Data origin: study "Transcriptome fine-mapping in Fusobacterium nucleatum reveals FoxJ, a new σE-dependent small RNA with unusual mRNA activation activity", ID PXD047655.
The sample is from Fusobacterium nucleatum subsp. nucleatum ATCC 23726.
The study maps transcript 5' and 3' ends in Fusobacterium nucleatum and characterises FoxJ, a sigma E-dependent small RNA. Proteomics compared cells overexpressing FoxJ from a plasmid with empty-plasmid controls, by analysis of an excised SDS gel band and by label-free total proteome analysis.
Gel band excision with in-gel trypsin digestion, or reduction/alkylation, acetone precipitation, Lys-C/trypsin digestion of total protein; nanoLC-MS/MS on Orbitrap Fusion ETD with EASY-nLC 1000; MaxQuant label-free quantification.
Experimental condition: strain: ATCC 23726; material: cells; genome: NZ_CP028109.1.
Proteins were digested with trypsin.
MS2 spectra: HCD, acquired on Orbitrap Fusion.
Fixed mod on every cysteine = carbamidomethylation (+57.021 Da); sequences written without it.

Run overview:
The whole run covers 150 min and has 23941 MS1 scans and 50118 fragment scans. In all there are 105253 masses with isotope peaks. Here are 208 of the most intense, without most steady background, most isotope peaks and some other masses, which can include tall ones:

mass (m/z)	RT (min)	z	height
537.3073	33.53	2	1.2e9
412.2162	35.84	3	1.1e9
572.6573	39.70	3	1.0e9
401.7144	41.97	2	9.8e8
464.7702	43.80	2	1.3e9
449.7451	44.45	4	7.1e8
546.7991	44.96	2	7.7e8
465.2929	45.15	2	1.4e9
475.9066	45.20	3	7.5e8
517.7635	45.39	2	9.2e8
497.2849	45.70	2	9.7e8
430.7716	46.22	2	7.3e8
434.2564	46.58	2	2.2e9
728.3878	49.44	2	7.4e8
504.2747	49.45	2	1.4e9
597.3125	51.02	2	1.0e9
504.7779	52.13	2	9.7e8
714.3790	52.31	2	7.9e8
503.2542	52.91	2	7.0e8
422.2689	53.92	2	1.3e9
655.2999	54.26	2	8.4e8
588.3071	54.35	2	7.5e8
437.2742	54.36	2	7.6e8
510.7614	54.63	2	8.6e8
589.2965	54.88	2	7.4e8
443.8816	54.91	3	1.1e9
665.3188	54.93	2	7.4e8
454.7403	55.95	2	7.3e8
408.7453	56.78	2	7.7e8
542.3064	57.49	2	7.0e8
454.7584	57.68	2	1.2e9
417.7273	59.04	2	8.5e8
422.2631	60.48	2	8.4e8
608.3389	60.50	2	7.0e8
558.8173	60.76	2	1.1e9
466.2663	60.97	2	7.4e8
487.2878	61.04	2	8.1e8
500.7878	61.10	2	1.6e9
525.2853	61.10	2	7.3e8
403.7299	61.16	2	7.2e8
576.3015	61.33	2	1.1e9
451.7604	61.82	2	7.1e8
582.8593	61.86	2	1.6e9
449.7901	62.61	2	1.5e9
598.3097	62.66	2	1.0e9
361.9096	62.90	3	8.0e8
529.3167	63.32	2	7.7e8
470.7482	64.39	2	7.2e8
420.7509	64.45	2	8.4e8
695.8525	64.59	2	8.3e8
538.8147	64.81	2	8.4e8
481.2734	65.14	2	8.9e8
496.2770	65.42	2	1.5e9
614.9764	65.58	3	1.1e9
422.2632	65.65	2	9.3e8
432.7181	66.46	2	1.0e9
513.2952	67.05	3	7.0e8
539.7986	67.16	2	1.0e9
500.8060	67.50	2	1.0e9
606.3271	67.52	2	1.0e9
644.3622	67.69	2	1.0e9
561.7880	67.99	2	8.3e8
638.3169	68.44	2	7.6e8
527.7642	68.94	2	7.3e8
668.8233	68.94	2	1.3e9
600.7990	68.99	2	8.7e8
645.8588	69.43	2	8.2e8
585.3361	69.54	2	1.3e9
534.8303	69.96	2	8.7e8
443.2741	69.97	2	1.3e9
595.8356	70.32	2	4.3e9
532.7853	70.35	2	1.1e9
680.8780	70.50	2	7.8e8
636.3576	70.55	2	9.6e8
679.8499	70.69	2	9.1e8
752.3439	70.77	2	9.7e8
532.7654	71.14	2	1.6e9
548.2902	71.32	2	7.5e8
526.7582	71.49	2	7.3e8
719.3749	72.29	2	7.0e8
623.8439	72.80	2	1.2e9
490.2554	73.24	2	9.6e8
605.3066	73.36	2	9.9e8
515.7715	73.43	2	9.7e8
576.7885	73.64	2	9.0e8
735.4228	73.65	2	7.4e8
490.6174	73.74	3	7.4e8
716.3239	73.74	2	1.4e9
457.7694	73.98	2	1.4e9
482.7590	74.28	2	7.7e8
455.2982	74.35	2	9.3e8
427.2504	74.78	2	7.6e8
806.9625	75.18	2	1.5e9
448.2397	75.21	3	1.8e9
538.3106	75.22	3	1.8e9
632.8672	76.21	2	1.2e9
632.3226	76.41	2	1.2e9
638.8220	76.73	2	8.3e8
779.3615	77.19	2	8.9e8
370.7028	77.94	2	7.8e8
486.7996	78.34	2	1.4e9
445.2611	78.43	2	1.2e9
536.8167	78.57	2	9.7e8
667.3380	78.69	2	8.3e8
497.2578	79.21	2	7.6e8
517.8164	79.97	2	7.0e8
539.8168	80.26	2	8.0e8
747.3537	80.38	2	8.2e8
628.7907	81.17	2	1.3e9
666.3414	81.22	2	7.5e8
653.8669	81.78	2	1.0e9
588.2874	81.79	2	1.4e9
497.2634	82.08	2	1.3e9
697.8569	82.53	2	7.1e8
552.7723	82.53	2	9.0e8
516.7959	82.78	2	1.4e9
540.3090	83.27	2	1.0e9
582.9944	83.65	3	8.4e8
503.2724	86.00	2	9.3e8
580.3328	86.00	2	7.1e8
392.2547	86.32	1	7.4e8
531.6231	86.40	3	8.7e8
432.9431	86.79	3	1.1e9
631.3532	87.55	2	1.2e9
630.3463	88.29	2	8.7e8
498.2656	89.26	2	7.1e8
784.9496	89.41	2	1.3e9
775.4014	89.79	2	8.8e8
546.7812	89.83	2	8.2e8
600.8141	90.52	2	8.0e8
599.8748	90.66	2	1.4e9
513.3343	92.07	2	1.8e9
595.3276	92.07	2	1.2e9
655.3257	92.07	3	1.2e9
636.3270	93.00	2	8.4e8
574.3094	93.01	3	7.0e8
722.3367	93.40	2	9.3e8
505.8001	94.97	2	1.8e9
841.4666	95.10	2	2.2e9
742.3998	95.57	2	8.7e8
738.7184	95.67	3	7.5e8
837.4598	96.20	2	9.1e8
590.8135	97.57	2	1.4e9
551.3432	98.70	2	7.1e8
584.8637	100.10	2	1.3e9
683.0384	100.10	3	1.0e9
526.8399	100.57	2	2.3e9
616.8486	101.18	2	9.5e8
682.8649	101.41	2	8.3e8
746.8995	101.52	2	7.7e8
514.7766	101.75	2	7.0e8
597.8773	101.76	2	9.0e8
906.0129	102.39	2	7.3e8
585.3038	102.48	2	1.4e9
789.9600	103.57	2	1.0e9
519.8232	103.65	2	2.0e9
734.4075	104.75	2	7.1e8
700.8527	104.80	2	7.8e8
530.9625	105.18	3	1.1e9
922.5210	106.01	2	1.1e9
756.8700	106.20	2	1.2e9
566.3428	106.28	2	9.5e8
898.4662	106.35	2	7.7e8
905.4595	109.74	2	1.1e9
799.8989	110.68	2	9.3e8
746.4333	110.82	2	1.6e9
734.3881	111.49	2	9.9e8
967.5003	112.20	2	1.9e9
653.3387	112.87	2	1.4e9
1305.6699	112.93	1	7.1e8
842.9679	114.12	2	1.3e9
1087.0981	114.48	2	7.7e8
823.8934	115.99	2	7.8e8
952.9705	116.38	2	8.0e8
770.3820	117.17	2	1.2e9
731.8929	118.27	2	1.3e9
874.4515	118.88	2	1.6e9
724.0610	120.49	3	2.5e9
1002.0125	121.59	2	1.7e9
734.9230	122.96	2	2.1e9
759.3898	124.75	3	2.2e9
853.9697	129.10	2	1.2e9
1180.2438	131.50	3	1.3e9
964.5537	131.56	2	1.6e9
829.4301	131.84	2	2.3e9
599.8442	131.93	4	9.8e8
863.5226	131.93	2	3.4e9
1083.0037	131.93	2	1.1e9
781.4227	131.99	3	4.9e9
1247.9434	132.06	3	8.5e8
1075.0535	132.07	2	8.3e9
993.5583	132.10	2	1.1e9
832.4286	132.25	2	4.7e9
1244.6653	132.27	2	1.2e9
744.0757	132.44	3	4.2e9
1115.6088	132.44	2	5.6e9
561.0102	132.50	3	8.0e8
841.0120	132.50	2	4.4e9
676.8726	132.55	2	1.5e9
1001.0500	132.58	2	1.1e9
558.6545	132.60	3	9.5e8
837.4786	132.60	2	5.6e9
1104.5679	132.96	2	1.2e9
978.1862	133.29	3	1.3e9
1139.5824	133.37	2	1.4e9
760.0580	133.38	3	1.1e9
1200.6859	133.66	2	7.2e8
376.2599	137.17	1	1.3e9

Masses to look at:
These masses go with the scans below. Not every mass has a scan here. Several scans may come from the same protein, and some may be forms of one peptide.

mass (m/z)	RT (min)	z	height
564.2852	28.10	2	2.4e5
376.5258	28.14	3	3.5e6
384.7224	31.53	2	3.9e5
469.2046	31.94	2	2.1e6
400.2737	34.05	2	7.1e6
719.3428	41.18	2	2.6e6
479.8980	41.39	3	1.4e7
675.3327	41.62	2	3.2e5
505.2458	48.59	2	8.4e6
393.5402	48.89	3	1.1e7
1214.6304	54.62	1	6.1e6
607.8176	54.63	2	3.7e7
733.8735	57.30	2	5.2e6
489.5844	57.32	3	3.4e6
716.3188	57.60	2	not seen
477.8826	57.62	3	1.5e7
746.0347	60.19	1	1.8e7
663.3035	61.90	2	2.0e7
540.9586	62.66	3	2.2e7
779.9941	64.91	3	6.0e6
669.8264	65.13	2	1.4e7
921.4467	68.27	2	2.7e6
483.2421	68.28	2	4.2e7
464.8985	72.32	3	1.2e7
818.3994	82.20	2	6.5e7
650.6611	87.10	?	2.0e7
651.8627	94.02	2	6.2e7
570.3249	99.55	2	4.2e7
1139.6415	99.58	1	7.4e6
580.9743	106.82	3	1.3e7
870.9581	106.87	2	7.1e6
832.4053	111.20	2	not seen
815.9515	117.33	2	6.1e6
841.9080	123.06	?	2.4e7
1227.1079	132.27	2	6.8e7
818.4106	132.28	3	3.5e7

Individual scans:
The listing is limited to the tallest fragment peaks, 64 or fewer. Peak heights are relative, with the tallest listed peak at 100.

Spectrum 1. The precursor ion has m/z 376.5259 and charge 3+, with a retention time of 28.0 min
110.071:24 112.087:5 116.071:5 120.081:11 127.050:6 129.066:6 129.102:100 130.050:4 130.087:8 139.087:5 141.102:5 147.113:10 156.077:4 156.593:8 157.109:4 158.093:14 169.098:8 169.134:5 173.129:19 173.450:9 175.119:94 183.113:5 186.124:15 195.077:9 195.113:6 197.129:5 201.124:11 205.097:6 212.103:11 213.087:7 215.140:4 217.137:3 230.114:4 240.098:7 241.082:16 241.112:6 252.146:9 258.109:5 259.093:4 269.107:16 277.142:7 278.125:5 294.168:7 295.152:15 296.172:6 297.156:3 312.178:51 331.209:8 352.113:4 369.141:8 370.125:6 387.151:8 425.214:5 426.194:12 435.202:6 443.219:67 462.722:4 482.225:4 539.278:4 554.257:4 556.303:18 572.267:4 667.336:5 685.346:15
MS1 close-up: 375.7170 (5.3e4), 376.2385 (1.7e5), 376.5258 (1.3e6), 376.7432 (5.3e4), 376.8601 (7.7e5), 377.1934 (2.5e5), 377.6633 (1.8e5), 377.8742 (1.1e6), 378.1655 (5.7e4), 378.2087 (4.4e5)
Proposed sequence: GKQEEIMHR
Est. probability: 99%
Fragment assignments:
y1 175.119
y2 312.178
y2++ 156.593
y4 556.303
b2 186.124
b5 572.267
b6 685.346
y1-H2O 157.109
y1-NH3 158.093
y2-H2O 294.168
y2-NH3 295.152
y4-NH3 539.278
y7-H2O++ 462.722
b2-NH3 169.098
b3-H2O 296.172
b3-NH3 297.156
b4-H2O 425.214
b5-H2O 554.257
b5-NH3++ 278.125
b6-H2O 667.336
int(QE-CO) 230.114
int(QE-H2O) 240.098
int(EE-H2O) 241.082
int(MH-CO) 241.112
int(QE) 258.109
int(EE) 259.093
int(MH) 269.107
int(QEE-H2O) 369.141
int(QEE) 387.151
immonium H 110.071
immonium R-NH3 112.087

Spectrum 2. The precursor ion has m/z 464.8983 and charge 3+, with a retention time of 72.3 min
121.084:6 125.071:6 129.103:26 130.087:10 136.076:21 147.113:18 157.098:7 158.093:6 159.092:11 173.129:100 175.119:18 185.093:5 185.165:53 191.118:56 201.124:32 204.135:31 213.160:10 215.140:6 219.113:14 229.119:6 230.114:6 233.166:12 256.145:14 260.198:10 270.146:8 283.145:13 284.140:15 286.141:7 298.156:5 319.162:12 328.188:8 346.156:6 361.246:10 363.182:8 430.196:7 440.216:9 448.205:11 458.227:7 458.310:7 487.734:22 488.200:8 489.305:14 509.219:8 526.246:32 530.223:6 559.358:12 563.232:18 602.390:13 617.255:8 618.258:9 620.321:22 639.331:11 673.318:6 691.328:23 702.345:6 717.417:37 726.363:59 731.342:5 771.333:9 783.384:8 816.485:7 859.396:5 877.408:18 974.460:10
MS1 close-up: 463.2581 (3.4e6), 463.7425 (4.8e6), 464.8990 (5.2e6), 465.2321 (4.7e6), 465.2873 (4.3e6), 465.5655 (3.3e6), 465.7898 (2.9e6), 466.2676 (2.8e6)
Proposed sequence: AFLSPWKDEN(+0.98)GK
Est. probability: 99%
Fragment assignments:
y1 147.113
y2 204.135
y3 319.162
y4 448.205
y5 563.232
y6 691.328
y7 877.408
y8 974.460
y8++ 487.734
b2 219.113
y1-H2O 129.103
y1-NH3 130.087
y4-H2O 430.196
y6-H2O 673.318
y7-H2O 859.396
a2 191.118
int(KDEN(+0.98)) 488.200
int(PWKDEN(+0.98)) 771.333
immonium W 159.092

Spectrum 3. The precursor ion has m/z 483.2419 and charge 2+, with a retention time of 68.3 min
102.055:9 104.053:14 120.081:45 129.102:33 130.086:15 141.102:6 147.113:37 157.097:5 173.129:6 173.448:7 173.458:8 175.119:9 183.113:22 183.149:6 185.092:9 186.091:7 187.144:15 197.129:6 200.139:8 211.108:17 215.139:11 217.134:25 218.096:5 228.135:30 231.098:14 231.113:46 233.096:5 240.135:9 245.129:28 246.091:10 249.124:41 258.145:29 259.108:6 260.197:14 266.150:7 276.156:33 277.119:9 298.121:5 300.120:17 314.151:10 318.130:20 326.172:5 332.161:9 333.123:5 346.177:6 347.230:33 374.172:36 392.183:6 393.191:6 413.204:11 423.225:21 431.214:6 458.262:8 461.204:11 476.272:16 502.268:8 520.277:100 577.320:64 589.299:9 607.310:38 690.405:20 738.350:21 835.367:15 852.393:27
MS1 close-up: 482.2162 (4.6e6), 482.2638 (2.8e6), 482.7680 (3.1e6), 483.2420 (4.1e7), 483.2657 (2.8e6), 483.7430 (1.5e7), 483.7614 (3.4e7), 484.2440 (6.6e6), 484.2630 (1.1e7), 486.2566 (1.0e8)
Proposed sequence: INMSPFEK
Est. probability: 99%
Fragment assignments:
y1 147.113
y2 276.156
y3 423.225
y4 520.277
y5 607.310
y6 738.350
y7 852.393
b2 228.135
y1-H2O 129.102
y1-NH3 130.086
y2-H2O 258.145
y4-H2O 502.268
y5-H2O 589.299
y7-NH3 835.367
b2-NH3 211.108
a2 200.139
int(SP-CO) 157.097
int(SP) 185.092
int(PF-CO) 217.134
int(NM-CO) 218.096
int(PF) 245.129
int(NM) 246.091
int(SPF-H2O) 314.151
int(SPF) 332.161
int(NMS) 333.123
int(PFE) 374.172
int(SPFE) 461.204
immonium E 102.055
immonium M 104.053
immonium F 120.081
Likely also present: EFITESLK, 2+, precursor 483.76. Ions: y2 260.197, b2 277.119, y3 347.230, y4 476.272, y5 577.320, y6 690.405

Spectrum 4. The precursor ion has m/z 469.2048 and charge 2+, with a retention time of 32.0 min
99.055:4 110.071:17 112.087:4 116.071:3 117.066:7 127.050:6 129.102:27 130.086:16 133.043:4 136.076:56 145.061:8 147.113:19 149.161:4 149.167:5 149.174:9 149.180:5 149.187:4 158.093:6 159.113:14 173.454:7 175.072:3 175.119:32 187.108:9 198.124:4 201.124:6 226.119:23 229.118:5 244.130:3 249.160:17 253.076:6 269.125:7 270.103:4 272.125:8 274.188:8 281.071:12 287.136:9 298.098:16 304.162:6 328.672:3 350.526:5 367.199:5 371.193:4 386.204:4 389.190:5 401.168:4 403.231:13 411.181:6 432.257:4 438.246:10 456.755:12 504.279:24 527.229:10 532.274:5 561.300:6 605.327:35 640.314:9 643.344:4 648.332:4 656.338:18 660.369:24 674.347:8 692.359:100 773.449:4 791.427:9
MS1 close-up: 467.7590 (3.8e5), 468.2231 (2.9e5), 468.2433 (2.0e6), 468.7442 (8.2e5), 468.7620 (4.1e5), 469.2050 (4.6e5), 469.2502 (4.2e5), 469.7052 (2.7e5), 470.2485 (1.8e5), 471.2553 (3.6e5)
Proposed sequence: CHICGYK
Est. probability: 99%
Fragment assignments:
y1 147.113
y3 367.199
y4 527.229
y5 640.314
y6++ 389.190
b2 298.098
b3 411.181
y1-H2O 129.102
y1-NH3 130.086
a1 133.043
a2 270.103
immonium H 110.071
immonium Y 136.076
Likely also present: GSVSTTVER, 2+, precursor 468.24. Ions: b2 145.061, y1 175.119, b3 244.130, y2 304.162, y3 403.231, y4 504.279, y5 605.327, y6 692.359, y7 791.427

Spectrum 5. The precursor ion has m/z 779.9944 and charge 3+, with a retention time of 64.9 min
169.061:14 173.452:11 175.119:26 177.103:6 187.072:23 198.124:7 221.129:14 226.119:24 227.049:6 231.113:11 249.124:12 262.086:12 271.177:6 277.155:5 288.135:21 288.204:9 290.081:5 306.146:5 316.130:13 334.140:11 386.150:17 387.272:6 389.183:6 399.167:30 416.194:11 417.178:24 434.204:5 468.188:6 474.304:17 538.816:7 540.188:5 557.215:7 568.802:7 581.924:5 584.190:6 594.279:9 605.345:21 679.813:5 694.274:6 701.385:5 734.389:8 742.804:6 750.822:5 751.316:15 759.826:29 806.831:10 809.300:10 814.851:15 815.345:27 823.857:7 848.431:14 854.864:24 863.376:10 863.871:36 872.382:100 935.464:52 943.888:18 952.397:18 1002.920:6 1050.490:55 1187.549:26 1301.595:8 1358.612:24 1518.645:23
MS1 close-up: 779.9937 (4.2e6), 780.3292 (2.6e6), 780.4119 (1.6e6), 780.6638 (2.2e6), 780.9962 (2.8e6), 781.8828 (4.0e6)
Proposed sequence: EGFTCPQCGNHDSNEMSVIR
Est. probability: 99%
Fragment assignments:
y1 175.119
y2 288.204
y3 387.272
y4 474.304
y5 605.345
y6 734.389
y7 848.431
y8 935.464
y9 1050.490
y10 1187.549
y10++ 594.279
y11 1301.595
y12 1358.612
y12++ 679.813
y13 1518.645
y13++ 759.826
y14++ 823.857
y15++ 872.382
y16++ 952.397
y17++ 1002.920
b2 187.072
b3 334.140
y2-NH3 271.177
y13-H2O++ 750.822
y13-NH3++ 751.316
y14-H2O++ 814.851
y14-NH3++ 815.345
y15-H2O++ 863.376
y15-NH3++ 863.871
y16-NH3++ 943.888
b2-H2O 169.061
b3-H2O 316.130
b4-H2O 417.178
a3 306.146
int(PQ-CO) 198.124
int(FT-CO) 221.129
int(PQ) 226.119
int(FT-H2O) 231.113
int(FT) 249.124
int(TC) 262.086
int(CPQ) 386.150
int(PQCGN) 557.215
int(PQCGNH) 694.274

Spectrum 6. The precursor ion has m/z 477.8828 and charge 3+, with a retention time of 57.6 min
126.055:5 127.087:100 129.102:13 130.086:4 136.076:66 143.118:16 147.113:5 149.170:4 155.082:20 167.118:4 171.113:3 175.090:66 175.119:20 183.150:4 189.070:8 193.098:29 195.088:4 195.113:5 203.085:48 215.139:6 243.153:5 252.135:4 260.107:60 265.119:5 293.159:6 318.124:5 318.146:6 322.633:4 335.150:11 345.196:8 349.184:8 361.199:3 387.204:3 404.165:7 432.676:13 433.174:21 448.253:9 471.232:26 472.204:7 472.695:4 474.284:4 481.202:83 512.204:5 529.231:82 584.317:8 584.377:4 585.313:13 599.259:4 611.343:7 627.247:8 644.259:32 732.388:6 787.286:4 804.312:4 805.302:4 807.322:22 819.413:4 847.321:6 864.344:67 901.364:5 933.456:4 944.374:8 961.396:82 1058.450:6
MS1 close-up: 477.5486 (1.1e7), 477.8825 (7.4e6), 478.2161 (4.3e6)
Proposed sequence: GYYDNSFHVSSR
Est. probability: 95%
Fragment assignments:
y1 175.119
y3 349.184
y4 448.253
y5 585.313
y5++ 293.159
y6 732.388
y7 819.413
y8 933.456
b7 847.321
a2 193.098
precursor-NH3+++ 472.204
immonium Y 136.076
Likely also present: AMGLPPGYDGHCR, 3+, precursor 477.55. Ions: b2 203.085, b3 260.107, y2 335.150, y4 529.231, y5 644.259, y6 807.322, y7 864.344, y8 961.396, y9 1058.450

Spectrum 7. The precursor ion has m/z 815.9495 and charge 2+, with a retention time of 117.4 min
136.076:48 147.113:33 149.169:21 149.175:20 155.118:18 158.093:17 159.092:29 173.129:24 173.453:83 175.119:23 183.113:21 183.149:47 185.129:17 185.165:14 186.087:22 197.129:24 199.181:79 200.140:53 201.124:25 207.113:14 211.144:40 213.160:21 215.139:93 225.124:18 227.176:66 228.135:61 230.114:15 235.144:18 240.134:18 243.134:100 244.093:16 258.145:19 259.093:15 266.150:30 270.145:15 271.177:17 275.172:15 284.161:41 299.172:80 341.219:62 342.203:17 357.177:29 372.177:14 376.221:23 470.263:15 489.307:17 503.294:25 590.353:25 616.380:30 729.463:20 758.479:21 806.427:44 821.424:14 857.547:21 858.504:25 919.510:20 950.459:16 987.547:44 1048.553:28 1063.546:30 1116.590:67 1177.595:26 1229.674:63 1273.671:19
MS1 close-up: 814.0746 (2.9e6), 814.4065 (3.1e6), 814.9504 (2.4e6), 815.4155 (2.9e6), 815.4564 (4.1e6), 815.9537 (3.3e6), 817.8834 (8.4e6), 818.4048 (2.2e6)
Proposed sequence: ILNLEEISETLTQK
Est. probability: 99%
Fragment assignments:
y1 147.113
y2 275.172
y3 376.221
y4 489.307
y5 590.353
y7 806.427
y8 919.510
y9 1048.553
y10 1177.595
b2 227.176
b3 341.219
y2-NH3 258.145
a2 199.181
int(NLE) 357.177
int(LEE) 372.177
int(LNLE) 470.263

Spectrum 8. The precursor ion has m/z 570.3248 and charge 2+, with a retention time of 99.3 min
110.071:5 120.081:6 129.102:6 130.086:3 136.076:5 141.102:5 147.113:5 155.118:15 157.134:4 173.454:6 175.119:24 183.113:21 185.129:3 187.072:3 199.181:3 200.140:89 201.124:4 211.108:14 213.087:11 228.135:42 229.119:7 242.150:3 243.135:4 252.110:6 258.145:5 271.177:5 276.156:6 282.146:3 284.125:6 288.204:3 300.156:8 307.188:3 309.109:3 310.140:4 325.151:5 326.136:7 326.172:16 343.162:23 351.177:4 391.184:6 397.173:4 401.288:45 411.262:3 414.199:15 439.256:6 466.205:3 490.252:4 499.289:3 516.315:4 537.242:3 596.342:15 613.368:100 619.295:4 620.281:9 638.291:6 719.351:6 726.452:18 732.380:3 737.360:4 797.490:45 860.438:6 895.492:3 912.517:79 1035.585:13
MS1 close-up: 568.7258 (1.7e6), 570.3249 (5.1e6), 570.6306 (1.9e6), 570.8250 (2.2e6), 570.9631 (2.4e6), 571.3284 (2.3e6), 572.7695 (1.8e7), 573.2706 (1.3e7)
Proposed sequence: NLDAIPDILR
Est. probability: 99%
Fragment assignments:
y1 175.119
y2 288.204
y3 401.288
y4 516.315
y5 613.368
y5++ 307.188
y6 726.452
y7 797.490
y8 912.517
b2 228.135
b3 343.162
b4 414.199
y2-NH3 271.177
y4-NH3 499.289
y5-NH3 596.342
y8-NH3 895.492
b2-NH3 211.108
b3-H2O 325.151
b3-NH3 326.136
b4-NH3 397.173
a2 200.140
int(AI-CO) 157.134
int(AI) 185.129
int(DA) 187.072
int(LD-CO) 201.124
int(PD) 213.087
int(LD) 229.119
int(LDA) 300.156
int(IPD) 326.172
int(IPDI) 439.256
Likely also present: GGHVDATVLGALEVDEK, 3+, precursor 570.63. Ions: y1 147.113, b3 252.110, y2 276.156, b4 351.177, y3 391.184, b5 466.205, y4 490.252, b6 537.242, y5 619.295, b7 638.291, y6 732.380, b8 737.360, y8 860.438

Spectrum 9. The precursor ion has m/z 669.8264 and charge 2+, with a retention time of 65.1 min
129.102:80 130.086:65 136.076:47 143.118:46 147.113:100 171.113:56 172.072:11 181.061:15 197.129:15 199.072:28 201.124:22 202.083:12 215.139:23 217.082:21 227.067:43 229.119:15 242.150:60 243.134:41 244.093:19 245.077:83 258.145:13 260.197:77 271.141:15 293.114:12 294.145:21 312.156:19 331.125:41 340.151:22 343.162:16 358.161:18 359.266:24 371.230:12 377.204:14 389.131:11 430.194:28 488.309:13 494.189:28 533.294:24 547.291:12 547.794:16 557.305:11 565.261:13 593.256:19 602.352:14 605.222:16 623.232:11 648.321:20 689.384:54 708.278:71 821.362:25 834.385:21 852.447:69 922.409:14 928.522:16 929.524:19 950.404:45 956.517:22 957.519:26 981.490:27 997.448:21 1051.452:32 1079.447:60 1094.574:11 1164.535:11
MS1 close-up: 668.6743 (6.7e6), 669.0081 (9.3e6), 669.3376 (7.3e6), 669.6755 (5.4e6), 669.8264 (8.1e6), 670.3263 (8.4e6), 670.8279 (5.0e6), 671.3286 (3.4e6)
Proposed sequence: EDLEYSNEVIK
Est. probability: 99%
Fragment assignments:
y1 147.113
y2 260.197
y3 359.266
y4 488.309
y5 602.352
y6 689.384
y7 852.447
y8 981.490
y9 1094.574
y9++ 547.794
b2 245.077
b3 358.161
b9 1079.447
y1-H2O 129.102
y1-NH3 130.086
b2-H2O 227.067
b3-H2O 340.151
a2 217.082
a9 1051.452
int(DL-CO) 201.124
int(SN) 202.083
int(LE-CO) 215.139
int(DL) 229.119
int(LE) 243.134
int(NE) 244.093
int(EY) 293.114
int(SNE) 331.125
int(NEV) 343.162
int(SNEV) 430.194
int(EYSN) 494.189
immonium Y 136.076

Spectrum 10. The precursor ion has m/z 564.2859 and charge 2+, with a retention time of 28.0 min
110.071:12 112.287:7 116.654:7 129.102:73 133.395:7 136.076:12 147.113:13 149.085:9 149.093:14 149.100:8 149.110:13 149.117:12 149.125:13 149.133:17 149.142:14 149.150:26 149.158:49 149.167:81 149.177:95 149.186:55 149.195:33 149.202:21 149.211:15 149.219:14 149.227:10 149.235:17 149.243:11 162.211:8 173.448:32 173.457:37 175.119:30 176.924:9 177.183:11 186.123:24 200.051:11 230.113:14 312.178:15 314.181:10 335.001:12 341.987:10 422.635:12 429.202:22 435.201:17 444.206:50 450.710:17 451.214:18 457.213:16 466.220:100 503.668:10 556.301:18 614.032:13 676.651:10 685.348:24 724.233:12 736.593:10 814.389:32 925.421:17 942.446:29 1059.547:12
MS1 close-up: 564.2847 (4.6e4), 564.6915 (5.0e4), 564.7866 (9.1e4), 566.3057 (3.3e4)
The same neutral mass as scan 1, at another charge and at about the same time. Shared peaks include that scan's b2, b6, y1, y2 and y4.
Proposed sequence: GKQEEIMHR
Est. probability: 99%
Fragment assignments:
y1 175.119
y2 312.178
y4 556.301
y6 814.389
y7 942.446
b2 186.123
b3 314.181
b6 685.348
y7-NH3 925.421
immonium H 110.071

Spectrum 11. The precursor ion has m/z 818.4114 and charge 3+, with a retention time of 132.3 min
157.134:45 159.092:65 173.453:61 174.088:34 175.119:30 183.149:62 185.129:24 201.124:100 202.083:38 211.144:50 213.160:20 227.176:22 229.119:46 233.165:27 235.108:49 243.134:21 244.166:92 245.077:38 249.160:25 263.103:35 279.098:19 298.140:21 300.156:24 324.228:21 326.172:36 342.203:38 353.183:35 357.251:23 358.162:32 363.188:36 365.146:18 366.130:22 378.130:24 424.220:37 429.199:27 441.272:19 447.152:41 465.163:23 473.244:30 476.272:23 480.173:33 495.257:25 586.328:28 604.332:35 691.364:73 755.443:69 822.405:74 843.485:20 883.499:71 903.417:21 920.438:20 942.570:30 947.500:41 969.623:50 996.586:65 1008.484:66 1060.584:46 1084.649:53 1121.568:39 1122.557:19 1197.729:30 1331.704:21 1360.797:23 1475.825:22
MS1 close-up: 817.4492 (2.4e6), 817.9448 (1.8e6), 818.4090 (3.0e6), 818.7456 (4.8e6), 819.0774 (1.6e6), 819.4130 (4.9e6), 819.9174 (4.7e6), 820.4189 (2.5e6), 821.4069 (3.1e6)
Proposed sequence: YLENTVAEMAPILWMSGALSEK
Est. probability: 90%
Fragment assignments:
y3 363.188
y4 476.272
y6 604.332
y7 691.364
y8 822.405
y9 1008.484
y10 1121.568
y12 1331.704
b8 920.438
b8-NH3 903.417
a2 249.160
int(VAE) 300.156
int(PIL) 324.228
immonium W 159.092

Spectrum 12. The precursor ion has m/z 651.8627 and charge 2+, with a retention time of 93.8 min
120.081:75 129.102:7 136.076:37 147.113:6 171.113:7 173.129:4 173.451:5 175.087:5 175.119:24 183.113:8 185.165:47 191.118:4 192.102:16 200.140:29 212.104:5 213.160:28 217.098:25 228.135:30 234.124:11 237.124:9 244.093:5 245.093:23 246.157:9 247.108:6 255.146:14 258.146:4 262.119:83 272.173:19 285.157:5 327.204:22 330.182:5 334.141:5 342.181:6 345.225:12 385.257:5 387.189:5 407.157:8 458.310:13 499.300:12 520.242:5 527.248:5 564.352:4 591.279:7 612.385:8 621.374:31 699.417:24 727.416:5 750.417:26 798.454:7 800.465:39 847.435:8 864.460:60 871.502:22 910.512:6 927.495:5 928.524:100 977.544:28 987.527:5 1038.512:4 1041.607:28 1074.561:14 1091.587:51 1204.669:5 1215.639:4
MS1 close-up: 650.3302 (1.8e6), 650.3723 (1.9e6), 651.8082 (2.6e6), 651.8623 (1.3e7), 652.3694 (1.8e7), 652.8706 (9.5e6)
Proposed sequence: FNIGATSINLPR
Est. probability: 99%
Fragment assignments:
y1 175.119
y2 272.173
y3 385.257
y4 499.300
y5 612.385
y6 699.417
y7 800.465
y8 871.502
y9 928.524
y10 1041.607
b2 262.119
y2-NH3 255.146
y9-H2O 910.512
b2-NH3 245.093
a2 234.124
int(IG) 171.113
int(NI-CO) 200.140
int(NI) 228.135
int(NIG) 285.157
immonium F 120.081
Likely also present: VLNLNEYIVAR, 2+, precursor 652.37. Ions: b2 213.160, y2 246.157, b3 327.204, y3 345.225, y4 458.310, y5 621.374, y6 750.417, y7 864.460, y8 977.544, y9 1091.587, y10 1204.669

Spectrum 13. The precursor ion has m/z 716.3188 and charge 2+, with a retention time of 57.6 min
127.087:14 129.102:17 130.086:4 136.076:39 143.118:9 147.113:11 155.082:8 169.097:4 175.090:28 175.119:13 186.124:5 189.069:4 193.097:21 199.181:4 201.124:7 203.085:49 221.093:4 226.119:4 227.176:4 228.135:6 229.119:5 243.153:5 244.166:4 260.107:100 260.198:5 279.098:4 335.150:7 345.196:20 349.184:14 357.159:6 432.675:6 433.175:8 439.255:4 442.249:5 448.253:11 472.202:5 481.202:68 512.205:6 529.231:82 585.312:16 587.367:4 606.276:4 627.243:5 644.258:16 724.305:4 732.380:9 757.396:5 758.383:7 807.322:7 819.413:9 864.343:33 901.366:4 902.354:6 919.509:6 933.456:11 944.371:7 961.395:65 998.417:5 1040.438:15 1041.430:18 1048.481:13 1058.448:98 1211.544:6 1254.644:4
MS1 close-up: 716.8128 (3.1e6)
Same neutral mass as scan 6, at another charge and at about the same time. Recurring here: scan 6's y1, y3, y4, y5, y6, y7 and y8.
Proposed sequence: GYYDNSFHVSSR
Est. probability: 99%
Fragment assignments:
y1 175.119
y3 349.184
y4 448.253
y5 585.312
y6 732.380
y7 819.413
y8 933.456
y9 1048.481
y10 1211.544
y10++ 606.276
b2 221.093
a2 193.097
immonium Y 136.076
Likely also present: AMGLPPGYDGHCR, 2+, precursor 715.82. Ions: b2 203.085, b3 260.107, y2 335.150, y4 529.231, y5 644.258, y6 807.322, y7 864.343, y8 961.395, y9 1058.448

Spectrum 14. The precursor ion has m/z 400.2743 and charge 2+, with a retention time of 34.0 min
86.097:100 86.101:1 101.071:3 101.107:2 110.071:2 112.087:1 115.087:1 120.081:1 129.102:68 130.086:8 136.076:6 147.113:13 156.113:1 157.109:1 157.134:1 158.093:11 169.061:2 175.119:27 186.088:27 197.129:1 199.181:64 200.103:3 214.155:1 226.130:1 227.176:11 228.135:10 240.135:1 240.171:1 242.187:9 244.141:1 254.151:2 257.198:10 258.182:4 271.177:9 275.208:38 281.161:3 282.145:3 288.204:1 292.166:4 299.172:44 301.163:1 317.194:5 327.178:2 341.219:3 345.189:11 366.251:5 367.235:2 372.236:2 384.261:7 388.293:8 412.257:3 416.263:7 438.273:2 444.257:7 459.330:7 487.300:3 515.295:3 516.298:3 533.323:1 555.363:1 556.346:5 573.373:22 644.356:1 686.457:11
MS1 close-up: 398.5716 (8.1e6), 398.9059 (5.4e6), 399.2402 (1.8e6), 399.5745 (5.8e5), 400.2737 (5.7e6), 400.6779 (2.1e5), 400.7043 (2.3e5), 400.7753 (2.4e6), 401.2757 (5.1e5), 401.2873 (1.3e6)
Proposed sequence: IINAIKK
Est. probability: 99%
Fragment assignments:
y1 147.113
y2 275.208
y3 388.293
y4 459.330
y5 573.373
y6 686.457
b2 227.176
b3 341.219
b4 412.257
y1-H2O 129.102
y1-NH3 130.086
y2-H2O 257.198
y2-NH3 258.182
y5-NH3 556.346
a2 199.181
a4 384.261
int(NA-CO) 158.093
int(NA) 186.088
int(IN) 228.135
int(IK) 242.187
int(INA) 299.172
immonium L/I 86.097
immonium K 101.107

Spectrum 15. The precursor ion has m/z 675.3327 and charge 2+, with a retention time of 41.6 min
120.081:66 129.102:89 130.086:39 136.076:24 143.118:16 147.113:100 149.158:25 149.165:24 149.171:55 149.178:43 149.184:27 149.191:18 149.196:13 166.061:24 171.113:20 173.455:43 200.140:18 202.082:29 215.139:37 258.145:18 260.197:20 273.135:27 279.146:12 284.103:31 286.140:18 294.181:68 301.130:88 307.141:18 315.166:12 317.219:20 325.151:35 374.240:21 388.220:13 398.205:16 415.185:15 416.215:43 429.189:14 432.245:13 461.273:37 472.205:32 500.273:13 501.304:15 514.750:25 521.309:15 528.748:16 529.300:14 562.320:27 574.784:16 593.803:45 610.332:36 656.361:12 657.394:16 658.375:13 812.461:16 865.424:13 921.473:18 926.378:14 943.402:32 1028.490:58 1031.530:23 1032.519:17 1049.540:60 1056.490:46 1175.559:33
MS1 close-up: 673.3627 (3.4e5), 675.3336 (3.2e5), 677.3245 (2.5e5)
Proposed sequence: IGDEAMENQTLK isolated at M+1
Est. probability: 25%
Other contenders: KGEYREYNYK (confidence 5%)
Fragment assignments (top candidate):
y1 147.113
y2 260.197
b2 171.113
b3 286.140
b4 415.185
y1-H2O 129.102
y1-NH3 130.086
a2 143.118
a3 258.145

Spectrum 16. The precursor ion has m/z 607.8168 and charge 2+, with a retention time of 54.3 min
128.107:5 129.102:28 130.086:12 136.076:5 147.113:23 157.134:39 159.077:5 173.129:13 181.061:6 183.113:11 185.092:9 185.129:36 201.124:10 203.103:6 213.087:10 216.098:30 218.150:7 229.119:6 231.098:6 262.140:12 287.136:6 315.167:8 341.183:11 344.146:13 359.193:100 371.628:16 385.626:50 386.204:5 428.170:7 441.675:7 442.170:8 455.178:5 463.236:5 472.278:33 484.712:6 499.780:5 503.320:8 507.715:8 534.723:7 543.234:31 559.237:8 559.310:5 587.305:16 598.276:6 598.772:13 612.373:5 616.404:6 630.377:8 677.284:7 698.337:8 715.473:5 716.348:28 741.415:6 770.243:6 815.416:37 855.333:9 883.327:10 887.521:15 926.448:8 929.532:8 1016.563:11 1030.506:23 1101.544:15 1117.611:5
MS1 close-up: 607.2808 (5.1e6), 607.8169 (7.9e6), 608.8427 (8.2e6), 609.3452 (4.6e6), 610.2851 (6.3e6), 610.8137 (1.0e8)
Proposed sequence: IASQVEDLPDK
Est. probability: 99%
Fragment assignments:
y1 147.113
y2 262.140
y3 359.193
y4 472.278
y5 587.305
y6 716.348
y7 815.416
y9 1030.506
y10 1101.544
b2 185.129
y1-H2O 129.102
y1-NH3 130.086
y3-H2O 341.183
y6-H2O 698.337
y8-NH3 926.448
y8-H2O++ 463.236
a2 157.134
int(AS) 159.077
int(PD-CO) 185.092
int(VE-CO) 201.124
int(PD) 213.087
int(SQ) 216.098
int(VE) 229.119
int(ASQ) 287.136
int(SQV) 315.167
int(VED) 344.146
int(ASQV) 386.204

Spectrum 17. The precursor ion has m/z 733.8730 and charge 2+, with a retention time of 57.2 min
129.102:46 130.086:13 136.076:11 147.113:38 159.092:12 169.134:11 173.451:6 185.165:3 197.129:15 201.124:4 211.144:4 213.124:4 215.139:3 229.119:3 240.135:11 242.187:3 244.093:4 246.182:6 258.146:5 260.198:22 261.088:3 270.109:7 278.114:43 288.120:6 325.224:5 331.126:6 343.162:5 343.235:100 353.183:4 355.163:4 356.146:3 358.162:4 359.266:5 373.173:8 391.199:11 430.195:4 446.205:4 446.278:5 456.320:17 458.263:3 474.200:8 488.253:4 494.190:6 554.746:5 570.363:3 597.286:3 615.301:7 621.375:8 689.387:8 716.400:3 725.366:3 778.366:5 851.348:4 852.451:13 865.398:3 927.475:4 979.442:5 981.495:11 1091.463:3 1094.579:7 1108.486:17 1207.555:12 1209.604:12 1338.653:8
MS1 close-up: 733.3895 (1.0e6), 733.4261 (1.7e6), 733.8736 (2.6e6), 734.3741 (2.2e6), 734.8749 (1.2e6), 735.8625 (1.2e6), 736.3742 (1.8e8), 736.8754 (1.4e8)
Compared with scan 9, this peptide measures about 128.09 Da heavier. The peaks in common include that scan's y1, y2, y3, y6, y7, y8 and y9. Shifted by that mass: that scan's b2 to 373.173 (b3 here), b9 to 1207.555 (b10 here).
Proposed sequence: KEDLEYSNEVIK
Est. probability: 99%
Fragment assignments:
y1 147.113
y2 260.198
y3 359.266
y6 689.387
y7 852.451
y8 981.495
y9 1094.579
y10 1209.604
y11 1338.653
b2 258.146
b3 373.173
b5 615.301
b6 778.366
b7 865.398
b8 979.442
b9 1108.486
b9++ 554.746
b10 1207.555
y1-H2O 129.102
y1-NH3 130.086
y2-H2O 242.187
b2-H2O 240.135
b3-H2O 355.163
b3-NH3 356.146
b5-H2O 597.286
b9-NH3 1091.463
precursor-NH3++ 725.366
int(SNE) 331.126
int(NEV) 343.162
int(EDL) 358.162
int(SNEV) 430.195
int(EYSN) 494.190
immonium Y 136.076

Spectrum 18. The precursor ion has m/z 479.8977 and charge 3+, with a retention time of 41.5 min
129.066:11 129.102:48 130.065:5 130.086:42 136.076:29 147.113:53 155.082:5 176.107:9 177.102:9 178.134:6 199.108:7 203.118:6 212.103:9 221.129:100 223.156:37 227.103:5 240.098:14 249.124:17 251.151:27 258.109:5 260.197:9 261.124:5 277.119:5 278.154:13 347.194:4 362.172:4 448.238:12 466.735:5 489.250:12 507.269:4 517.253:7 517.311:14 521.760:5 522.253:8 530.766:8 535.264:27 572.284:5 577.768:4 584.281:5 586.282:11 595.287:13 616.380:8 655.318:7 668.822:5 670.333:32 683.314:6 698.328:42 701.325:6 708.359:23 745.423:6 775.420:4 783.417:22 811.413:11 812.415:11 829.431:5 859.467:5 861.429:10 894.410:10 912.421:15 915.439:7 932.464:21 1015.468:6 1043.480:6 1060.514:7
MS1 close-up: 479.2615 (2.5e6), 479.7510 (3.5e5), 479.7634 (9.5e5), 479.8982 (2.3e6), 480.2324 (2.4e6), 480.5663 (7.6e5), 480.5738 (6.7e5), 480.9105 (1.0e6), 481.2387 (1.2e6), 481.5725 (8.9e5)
Proposed sequence: TFEQASREPNMK
Est. probability: 99%
Fragment assignments:
y1 147.113
y2 278.154
y4 489.250
y7 861.429
y8 932.464
y8++ 466.735
y9 1060.514
y9++ 530.766
y10++ 595.287
y11++ 668.822
b2 249.124
y1-H2O 129.102
y1-NH3 130.086
y2-NH3 261.124
y8-NH3 915.439
y9-H2O++ 521.760
y9-NH3++ 522.253
y10-H2O++ 586.282
a2 221.129

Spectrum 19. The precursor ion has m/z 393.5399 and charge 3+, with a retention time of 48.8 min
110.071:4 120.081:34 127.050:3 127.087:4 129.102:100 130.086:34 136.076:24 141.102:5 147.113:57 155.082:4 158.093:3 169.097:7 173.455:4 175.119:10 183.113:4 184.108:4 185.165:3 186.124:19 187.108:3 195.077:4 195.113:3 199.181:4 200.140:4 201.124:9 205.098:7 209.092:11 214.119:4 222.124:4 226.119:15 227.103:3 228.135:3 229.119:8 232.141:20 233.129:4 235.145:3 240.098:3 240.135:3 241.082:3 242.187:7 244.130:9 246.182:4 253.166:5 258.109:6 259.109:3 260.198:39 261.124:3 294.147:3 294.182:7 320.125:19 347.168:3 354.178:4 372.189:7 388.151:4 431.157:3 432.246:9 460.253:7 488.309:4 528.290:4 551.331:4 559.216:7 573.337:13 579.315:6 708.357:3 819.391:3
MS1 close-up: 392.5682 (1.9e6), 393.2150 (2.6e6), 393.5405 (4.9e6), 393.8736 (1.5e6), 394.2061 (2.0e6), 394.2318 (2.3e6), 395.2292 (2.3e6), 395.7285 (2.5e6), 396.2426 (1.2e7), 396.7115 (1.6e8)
Proposed sequence: VDKQEFGDIK
Est. probability: 99%
Fragment assignments:
y1 147.113
y2 260.198
y4 432.246
y5 579.315
y6 708.357
y1-H2O 129.102
y1-NH3 130.086
y2-H2O 242.187
y7-NH3 819.391
a2 187.108
int(FGD) 320.125
int(DKQ) 372.189
immonium F 120.081

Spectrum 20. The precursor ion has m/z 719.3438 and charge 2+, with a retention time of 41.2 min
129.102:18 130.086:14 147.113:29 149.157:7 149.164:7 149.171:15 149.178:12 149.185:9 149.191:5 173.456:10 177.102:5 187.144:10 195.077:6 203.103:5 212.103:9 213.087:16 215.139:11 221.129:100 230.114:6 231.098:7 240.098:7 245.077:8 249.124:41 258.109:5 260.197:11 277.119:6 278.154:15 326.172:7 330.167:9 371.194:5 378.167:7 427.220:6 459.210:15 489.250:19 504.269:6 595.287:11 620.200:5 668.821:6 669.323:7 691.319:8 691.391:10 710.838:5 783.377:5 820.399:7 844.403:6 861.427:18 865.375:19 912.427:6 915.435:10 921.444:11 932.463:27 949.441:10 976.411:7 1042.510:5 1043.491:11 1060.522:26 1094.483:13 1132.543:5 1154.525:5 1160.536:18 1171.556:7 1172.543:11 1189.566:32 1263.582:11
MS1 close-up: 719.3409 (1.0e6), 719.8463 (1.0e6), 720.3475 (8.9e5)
Same neutral mass as scan 18, in a different charge state and at about the same time. The peaks in common include that scan's y1, y2, y4, y7, y8, y9, y10++ and y11++.
Proposed sequence: TFEQASREPNMK
Est. probability: 99%
Fragment assignments:
y1 147.113
y2 278.154
y4 489.250
y7 861.427
y8 932.463
y9 1060.522
y10 1189.566
y10++ 595.287
y11++ 668.821
b2 249.124
b3 378.167
b7 820.399
b8 949.441
b10 1160.536
y1-H2O 129.102
y1-NH3 130.086
y7-NH3 844.403
y8-NH3 915.435
y9-H2O 1042.510
y9-NH3 1043.491
y10-H2O 1171.556
y10-NH3 1172.543
a2 221.129
a8 921.444
a10 1132.543
precursor-NH3++ 710.838
int(PN) 212.103
int(EQ-CO) 230.114
int(EQ-H2O) 240.098
int(EQ) 258.109
int(FE) 277.119
y11++ isotope 669.323

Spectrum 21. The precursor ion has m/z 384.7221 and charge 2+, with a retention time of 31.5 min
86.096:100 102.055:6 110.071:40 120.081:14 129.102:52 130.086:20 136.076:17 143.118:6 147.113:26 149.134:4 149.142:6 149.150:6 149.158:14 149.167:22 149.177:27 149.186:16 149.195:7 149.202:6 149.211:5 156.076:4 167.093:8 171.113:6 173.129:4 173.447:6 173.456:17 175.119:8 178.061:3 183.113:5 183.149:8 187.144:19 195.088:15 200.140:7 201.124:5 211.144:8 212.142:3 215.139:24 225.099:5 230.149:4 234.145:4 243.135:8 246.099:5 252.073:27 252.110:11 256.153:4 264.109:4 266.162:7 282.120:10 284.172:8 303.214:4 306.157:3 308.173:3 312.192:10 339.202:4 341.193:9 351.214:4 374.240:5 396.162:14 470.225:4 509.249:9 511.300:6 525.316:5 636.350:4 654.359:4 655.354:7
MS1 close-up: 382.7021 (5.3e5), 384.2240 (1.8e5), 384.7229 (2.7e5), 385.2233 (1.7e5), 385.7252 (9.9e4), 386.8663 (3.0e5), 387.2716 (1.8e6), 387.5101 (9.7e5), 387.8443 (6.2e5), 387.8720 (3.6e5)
Proposed sequence: LEALGHK isolated at M+1
Est. probability: 80%
Fragment assignments:
y1 147.113
y2 284.172
y3 341.193
y5 525.316
y6 654.359
b2 243.135
y1-H2O 129.102
y1-NH3 130.086
y2-H2O 266.162
y6-H2O 636.350
a2 215.139
int(LGH) 308.173
immonium L/I 86.096
immonium E 102.055
immonium H 110.071

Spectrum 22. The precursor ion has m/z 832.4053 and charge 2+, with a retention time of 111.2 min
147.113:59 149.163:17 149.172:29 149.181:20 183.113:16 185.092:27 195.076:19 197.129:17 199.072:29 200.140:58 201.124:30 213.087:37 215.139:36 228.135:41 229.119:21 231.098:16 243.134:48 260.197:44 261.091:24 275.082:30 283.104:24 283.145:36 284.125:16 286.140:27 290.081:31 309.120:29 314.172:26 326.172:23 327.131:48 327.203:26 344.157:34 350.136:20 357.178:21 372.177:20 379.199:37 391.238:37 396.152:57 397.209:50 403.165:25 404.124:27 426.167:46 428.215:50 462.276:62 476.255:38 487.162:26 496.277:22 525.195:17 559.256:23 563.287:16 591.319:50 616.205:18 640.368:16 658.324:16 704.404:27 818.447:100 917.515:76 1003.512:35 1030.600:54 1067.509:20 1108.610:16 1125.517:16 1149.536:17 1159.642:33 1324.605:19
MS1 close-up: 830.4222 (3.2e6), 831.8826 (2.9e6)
Proposed sequence: ETNCELVNIEAMLK
Est. probability: 99%
Fragment assignments:
y1 147.113
y2 260.197
y3 391.238
y4 462.276
y5 591.319
y6 704.404
y7 818.447
y8 917.515
y9 1030.600
y10 1159.642
b2 231.098
b2-H2O 213.087
b3-H2O 327.131
b4-H2O 487.162
b5-H2O 616.205
int(IEA) 314.172
int(LVN) 327.203
int(NIE) 357.178
int(CEL) 403.165
int(NCE) 404.124
int(NIEA) 428.215

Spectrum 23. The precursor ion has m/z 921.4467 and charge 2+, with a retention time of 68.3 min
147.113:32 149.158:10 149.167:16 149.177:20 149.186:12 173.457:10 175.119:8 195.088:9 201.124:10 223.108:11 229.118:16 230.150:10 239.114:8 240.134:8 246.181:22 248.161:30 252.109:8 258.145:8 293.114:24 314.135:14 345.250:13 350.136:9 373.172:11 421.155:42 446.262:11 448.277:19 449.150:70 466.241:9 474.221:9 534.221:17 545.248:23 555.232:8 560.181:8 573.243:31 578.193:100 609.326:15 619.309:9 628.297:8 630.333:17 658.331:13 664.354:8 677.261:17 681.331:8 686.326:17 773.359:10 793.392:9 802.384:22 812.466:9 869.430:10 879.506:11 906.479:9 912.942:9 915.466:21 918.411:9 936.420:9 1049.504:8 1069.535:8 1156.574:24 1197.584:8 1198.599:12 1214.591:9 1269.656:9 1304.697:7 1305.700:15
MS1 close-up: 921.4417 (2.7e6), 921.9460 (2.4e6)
Proposed sequence: YSAGGHISYIETDSLTK
Est. probability: 99%
Fragment assignments:
y1 147.113
y2 248.161
y4 448.277
y6 664.354
y7 793.392
y8 906.479
y9 1069.535
y10 1156.574
y11 1269.656
b6 573.243
b7 686.326
b8 773.359
b9 936.420
b10 1049.504
y2-H2O 230.150
b6-H2O 555.232
b9-H2O 918.411
a2 223.108
a6 545.248
a7 658.331
precursor-NH3++ 912.942
int(GGH) 252.109

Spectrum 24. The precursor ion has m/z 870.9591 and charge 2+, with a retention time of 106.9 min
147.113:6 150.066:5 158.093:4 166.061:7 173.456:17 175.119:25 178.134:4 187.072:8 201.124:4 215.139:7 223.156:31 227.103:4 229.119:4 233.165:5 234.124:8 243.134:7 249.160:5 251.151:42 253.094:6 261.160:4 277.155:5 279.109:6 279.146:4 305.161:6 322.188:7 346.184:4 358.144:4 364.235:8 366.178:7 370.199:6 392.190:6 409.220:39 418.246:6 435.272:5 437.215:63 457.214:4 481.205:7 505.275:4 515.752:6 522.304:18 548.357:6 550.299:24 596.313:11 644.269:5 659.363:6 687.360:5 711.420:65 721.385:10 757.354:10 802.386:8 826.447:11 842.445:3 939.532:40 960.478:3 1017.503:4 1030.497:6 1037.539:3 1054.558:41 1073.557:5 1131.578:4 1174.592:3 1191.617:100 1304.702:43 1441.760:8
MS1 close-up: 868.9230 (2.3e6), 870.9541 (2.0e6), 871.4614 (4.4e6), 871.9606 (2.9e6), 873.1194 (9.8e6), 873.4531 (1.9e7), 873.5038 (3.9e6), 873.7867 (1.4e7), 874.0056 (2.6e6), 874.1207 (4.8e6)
Proposed sequence: GEIHLHDLDYLLFR
Est. probability: 99%
Fragment assignments:
y1 175.119
y2 322.188
y3 435.272
y4 548.357
y5 711.420
y6 826.447
y7 939.532
y8 1054.558
y9 1191.617
y9++ 596.313
y10 1304.702
y11 1441.760
y11++ 721.385
y13++ 842.445
b2 187.072
b4 437.215
b5 550.299
b6 687.360
b7 802.386
b9 1030.497
b9++ 515.752
y1-NH3 158.093
y2-NH3 305.161
y3-NH3 418.246
y8-NH3 1037.539
y9-NH3 1174.592
a4 409.220
a5 522.304
a6 659.363
int(DL-CO) 201.124
int(EI-CO) 215.139
int(IH-CO) 223.156
int(DL) 229.119
int(LF-CO) 233.165
int(EI) 243.134
int(YL-CO) 249.160
int(IH) 251.151
int(HD) 253.094
int(LF) 261.160
int(YL) 277.155
int(IHL) 364.235
int(LHD) 366.178
int(HDLD) 481.205

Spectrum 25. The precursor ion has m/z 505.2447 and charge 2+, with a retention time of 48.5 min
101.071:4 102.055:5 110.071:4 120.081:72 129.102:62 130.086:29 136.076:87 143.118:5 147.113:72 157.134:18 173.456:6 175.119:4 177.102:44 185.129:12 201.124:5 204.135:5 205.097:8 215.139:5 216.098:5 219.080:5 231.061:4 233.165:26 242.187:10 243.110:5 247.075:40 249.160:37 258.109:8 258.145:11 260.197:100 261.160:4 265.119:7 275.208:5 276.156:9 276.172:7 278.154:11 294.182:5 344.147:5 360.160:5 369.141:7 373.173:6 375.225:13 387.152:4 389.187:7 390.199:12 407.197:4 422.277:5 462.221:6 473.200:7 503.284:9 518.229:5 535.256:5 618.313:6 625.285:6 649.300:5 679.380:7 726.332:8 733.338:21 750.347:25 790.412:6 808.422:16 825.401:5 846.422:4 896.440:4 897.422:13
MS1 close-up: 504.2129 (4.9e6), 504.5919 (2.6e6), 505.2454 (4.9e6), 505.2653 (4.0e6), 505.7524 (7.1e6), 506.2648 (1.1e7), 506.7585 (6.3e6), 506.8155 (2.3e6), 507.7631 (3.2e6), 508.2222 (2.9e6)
Proposed sequence: YIDDLNEK
Est. probability: 99%
Fragment assignments:
y1 147.113
y2 276.156
y3 390.199
y4 503.284
y5 618.313
y6 733.338
y7 846.422
y1-H2O 129.102
y1-NH3 130.086
y2-H2O 258.145
y3-NH3 373.173
a2 249.160
int(IDD) 344.147
immonium E 102.055
immonium Y 136.076

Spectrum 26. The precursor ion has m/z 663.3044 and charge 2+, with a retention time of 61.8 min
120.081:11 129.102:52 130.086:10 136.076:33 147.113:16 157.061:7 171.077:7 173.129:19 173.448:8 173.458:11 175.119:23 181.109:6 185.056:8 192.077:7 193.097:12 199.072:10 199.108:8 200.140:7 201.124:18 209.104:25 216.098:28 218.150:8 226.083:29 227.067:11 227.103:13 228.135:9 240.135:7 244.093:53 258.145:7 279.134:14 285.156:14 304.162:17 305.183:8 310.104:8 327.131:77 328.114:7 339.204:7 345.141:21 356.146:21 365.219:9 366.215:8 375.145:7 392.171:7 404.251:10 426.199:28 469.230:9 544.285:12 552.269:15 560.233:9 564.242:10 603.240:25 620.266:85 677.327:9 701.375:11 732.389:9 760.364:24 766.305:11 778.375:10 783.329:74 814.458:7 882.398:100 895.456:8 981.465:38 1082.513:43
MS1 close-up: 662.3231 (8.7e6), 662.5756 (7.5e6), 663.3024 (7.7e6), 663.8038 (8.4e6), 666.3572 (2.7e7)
Proposed sequence: NETVVYPMGCR
Est. probability: 99%
Fragment assignments:
y1 175.119
y3 392.171
y5 620.266
y6 783.329
y7 882.398
y8 981.465
y9 1082.513
b2 244.093
b3 345.141
y3-NH3 375.145
y5-NH3 603.240
y6-NH3 766.305
b2-H2O 226.083
b2-NH3 227.067
b3-H2O 327.131
b3-NH3 328.114
b4-H2O 426.199
a2 216.098
int(TV-CO) 173.129
int(TV) 201.124
immonium Y 136.076

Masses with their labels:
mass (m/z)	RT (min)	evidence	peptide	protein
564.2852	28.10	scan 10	GKQEEIMHR	nrdD
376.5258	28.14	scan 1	GKQEEIMHR	nrdD
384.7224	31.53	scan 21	LEALGHK isolated at M+1 (uncertain)	nrdD, if the peptide is right
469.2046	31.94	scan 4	CHICGYK	nrdD
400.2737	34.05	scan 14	IINAIKK	nrdD
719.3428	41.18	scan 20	TFEQASREPNMK	nrdD
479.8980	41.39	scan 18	TFEQASREPNMK	nrdD
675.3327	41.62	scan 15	IGDEAMENQTLK isolated at M+1 (only a guess)	Cupin domain protein (D5RBQ9), if the peptide is right
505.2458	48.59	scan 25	YIDDLNEK	nrdD
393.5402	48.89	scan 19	VDKQEFGDIK	nrdD
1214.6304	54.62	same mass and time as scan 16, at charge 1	IASQVEDLPDK	nrdD
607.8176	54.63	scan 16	IASQVEDLPDK	nrdD
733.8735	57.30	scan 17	KEDLEYSNEVIK	nrdD
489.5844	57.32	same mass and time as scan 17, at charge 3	KEDLEYSNEVIK	nrdD
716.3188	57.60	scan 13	GYYDNSFHVSSR	nrdD
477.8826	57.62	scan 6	GYYDNSFHVSSR	nrdD
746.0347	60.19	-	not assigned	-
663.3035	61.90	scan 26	NETVVYPMGCR	nrdD
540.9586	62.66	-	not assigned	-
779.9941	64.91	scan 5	EGFTCPQCGNHDSNEMSVIR	nrdD
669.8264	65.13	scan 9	EDLEYSNEVIK	nrdD
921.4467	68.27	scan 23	YSAGGHISYIETDSLTK	nrdD
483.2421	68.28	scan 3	INMSPFEK	nrdD
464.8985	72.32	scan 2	AFLSPWKDEN(+0.98)GK	nrdD
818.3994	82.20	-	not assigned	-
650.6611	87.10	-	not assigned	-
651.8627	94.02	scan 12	FNIGATSINLPR	nrdD
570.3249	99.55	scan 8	NLDAIPDILR	nrdD
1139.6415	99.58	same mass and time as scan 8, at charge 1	NLDAIPDILR	nrdD
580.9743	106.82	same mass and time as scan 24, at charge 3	GEIHLHDLDYLLFR	nrdD
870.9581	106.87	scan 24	GEIHLHDLDYLLFR	nrdD
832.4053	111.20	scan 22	ETNCELVNIEAMLK	nrdD
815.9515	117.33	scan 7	ILNLEEISETLTQK	Peptidase, U32 family (D5RF03)
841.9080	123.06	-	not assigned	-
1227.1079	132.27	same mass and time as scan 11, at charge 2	YLENTVAEMAPILWMSGALSEK	nrdD
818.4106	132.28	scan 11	YLENTVAEMAPILWMSGALSEK	nrdD

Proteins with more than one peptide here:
- Scans 1, 2, 3, 4, 5, 6, 8, 9, 10, 11, 12, 13, 14, 16, 17, 18, 19, 20, 22, 23, 24, 25 and 26: 20 peptides of Anaerobic ribonucleoside-triphosphate reductase (nrdD, D5RA83). These scans cover residues 19-37, 42-52, 155-182, 247-254, 261-272, 398-420, 427-438, 471-492, 577-586, 592-611, 621-647, 666-672, 680-699 and 716-724 of its 728 residues. Scan 21 may belong here too.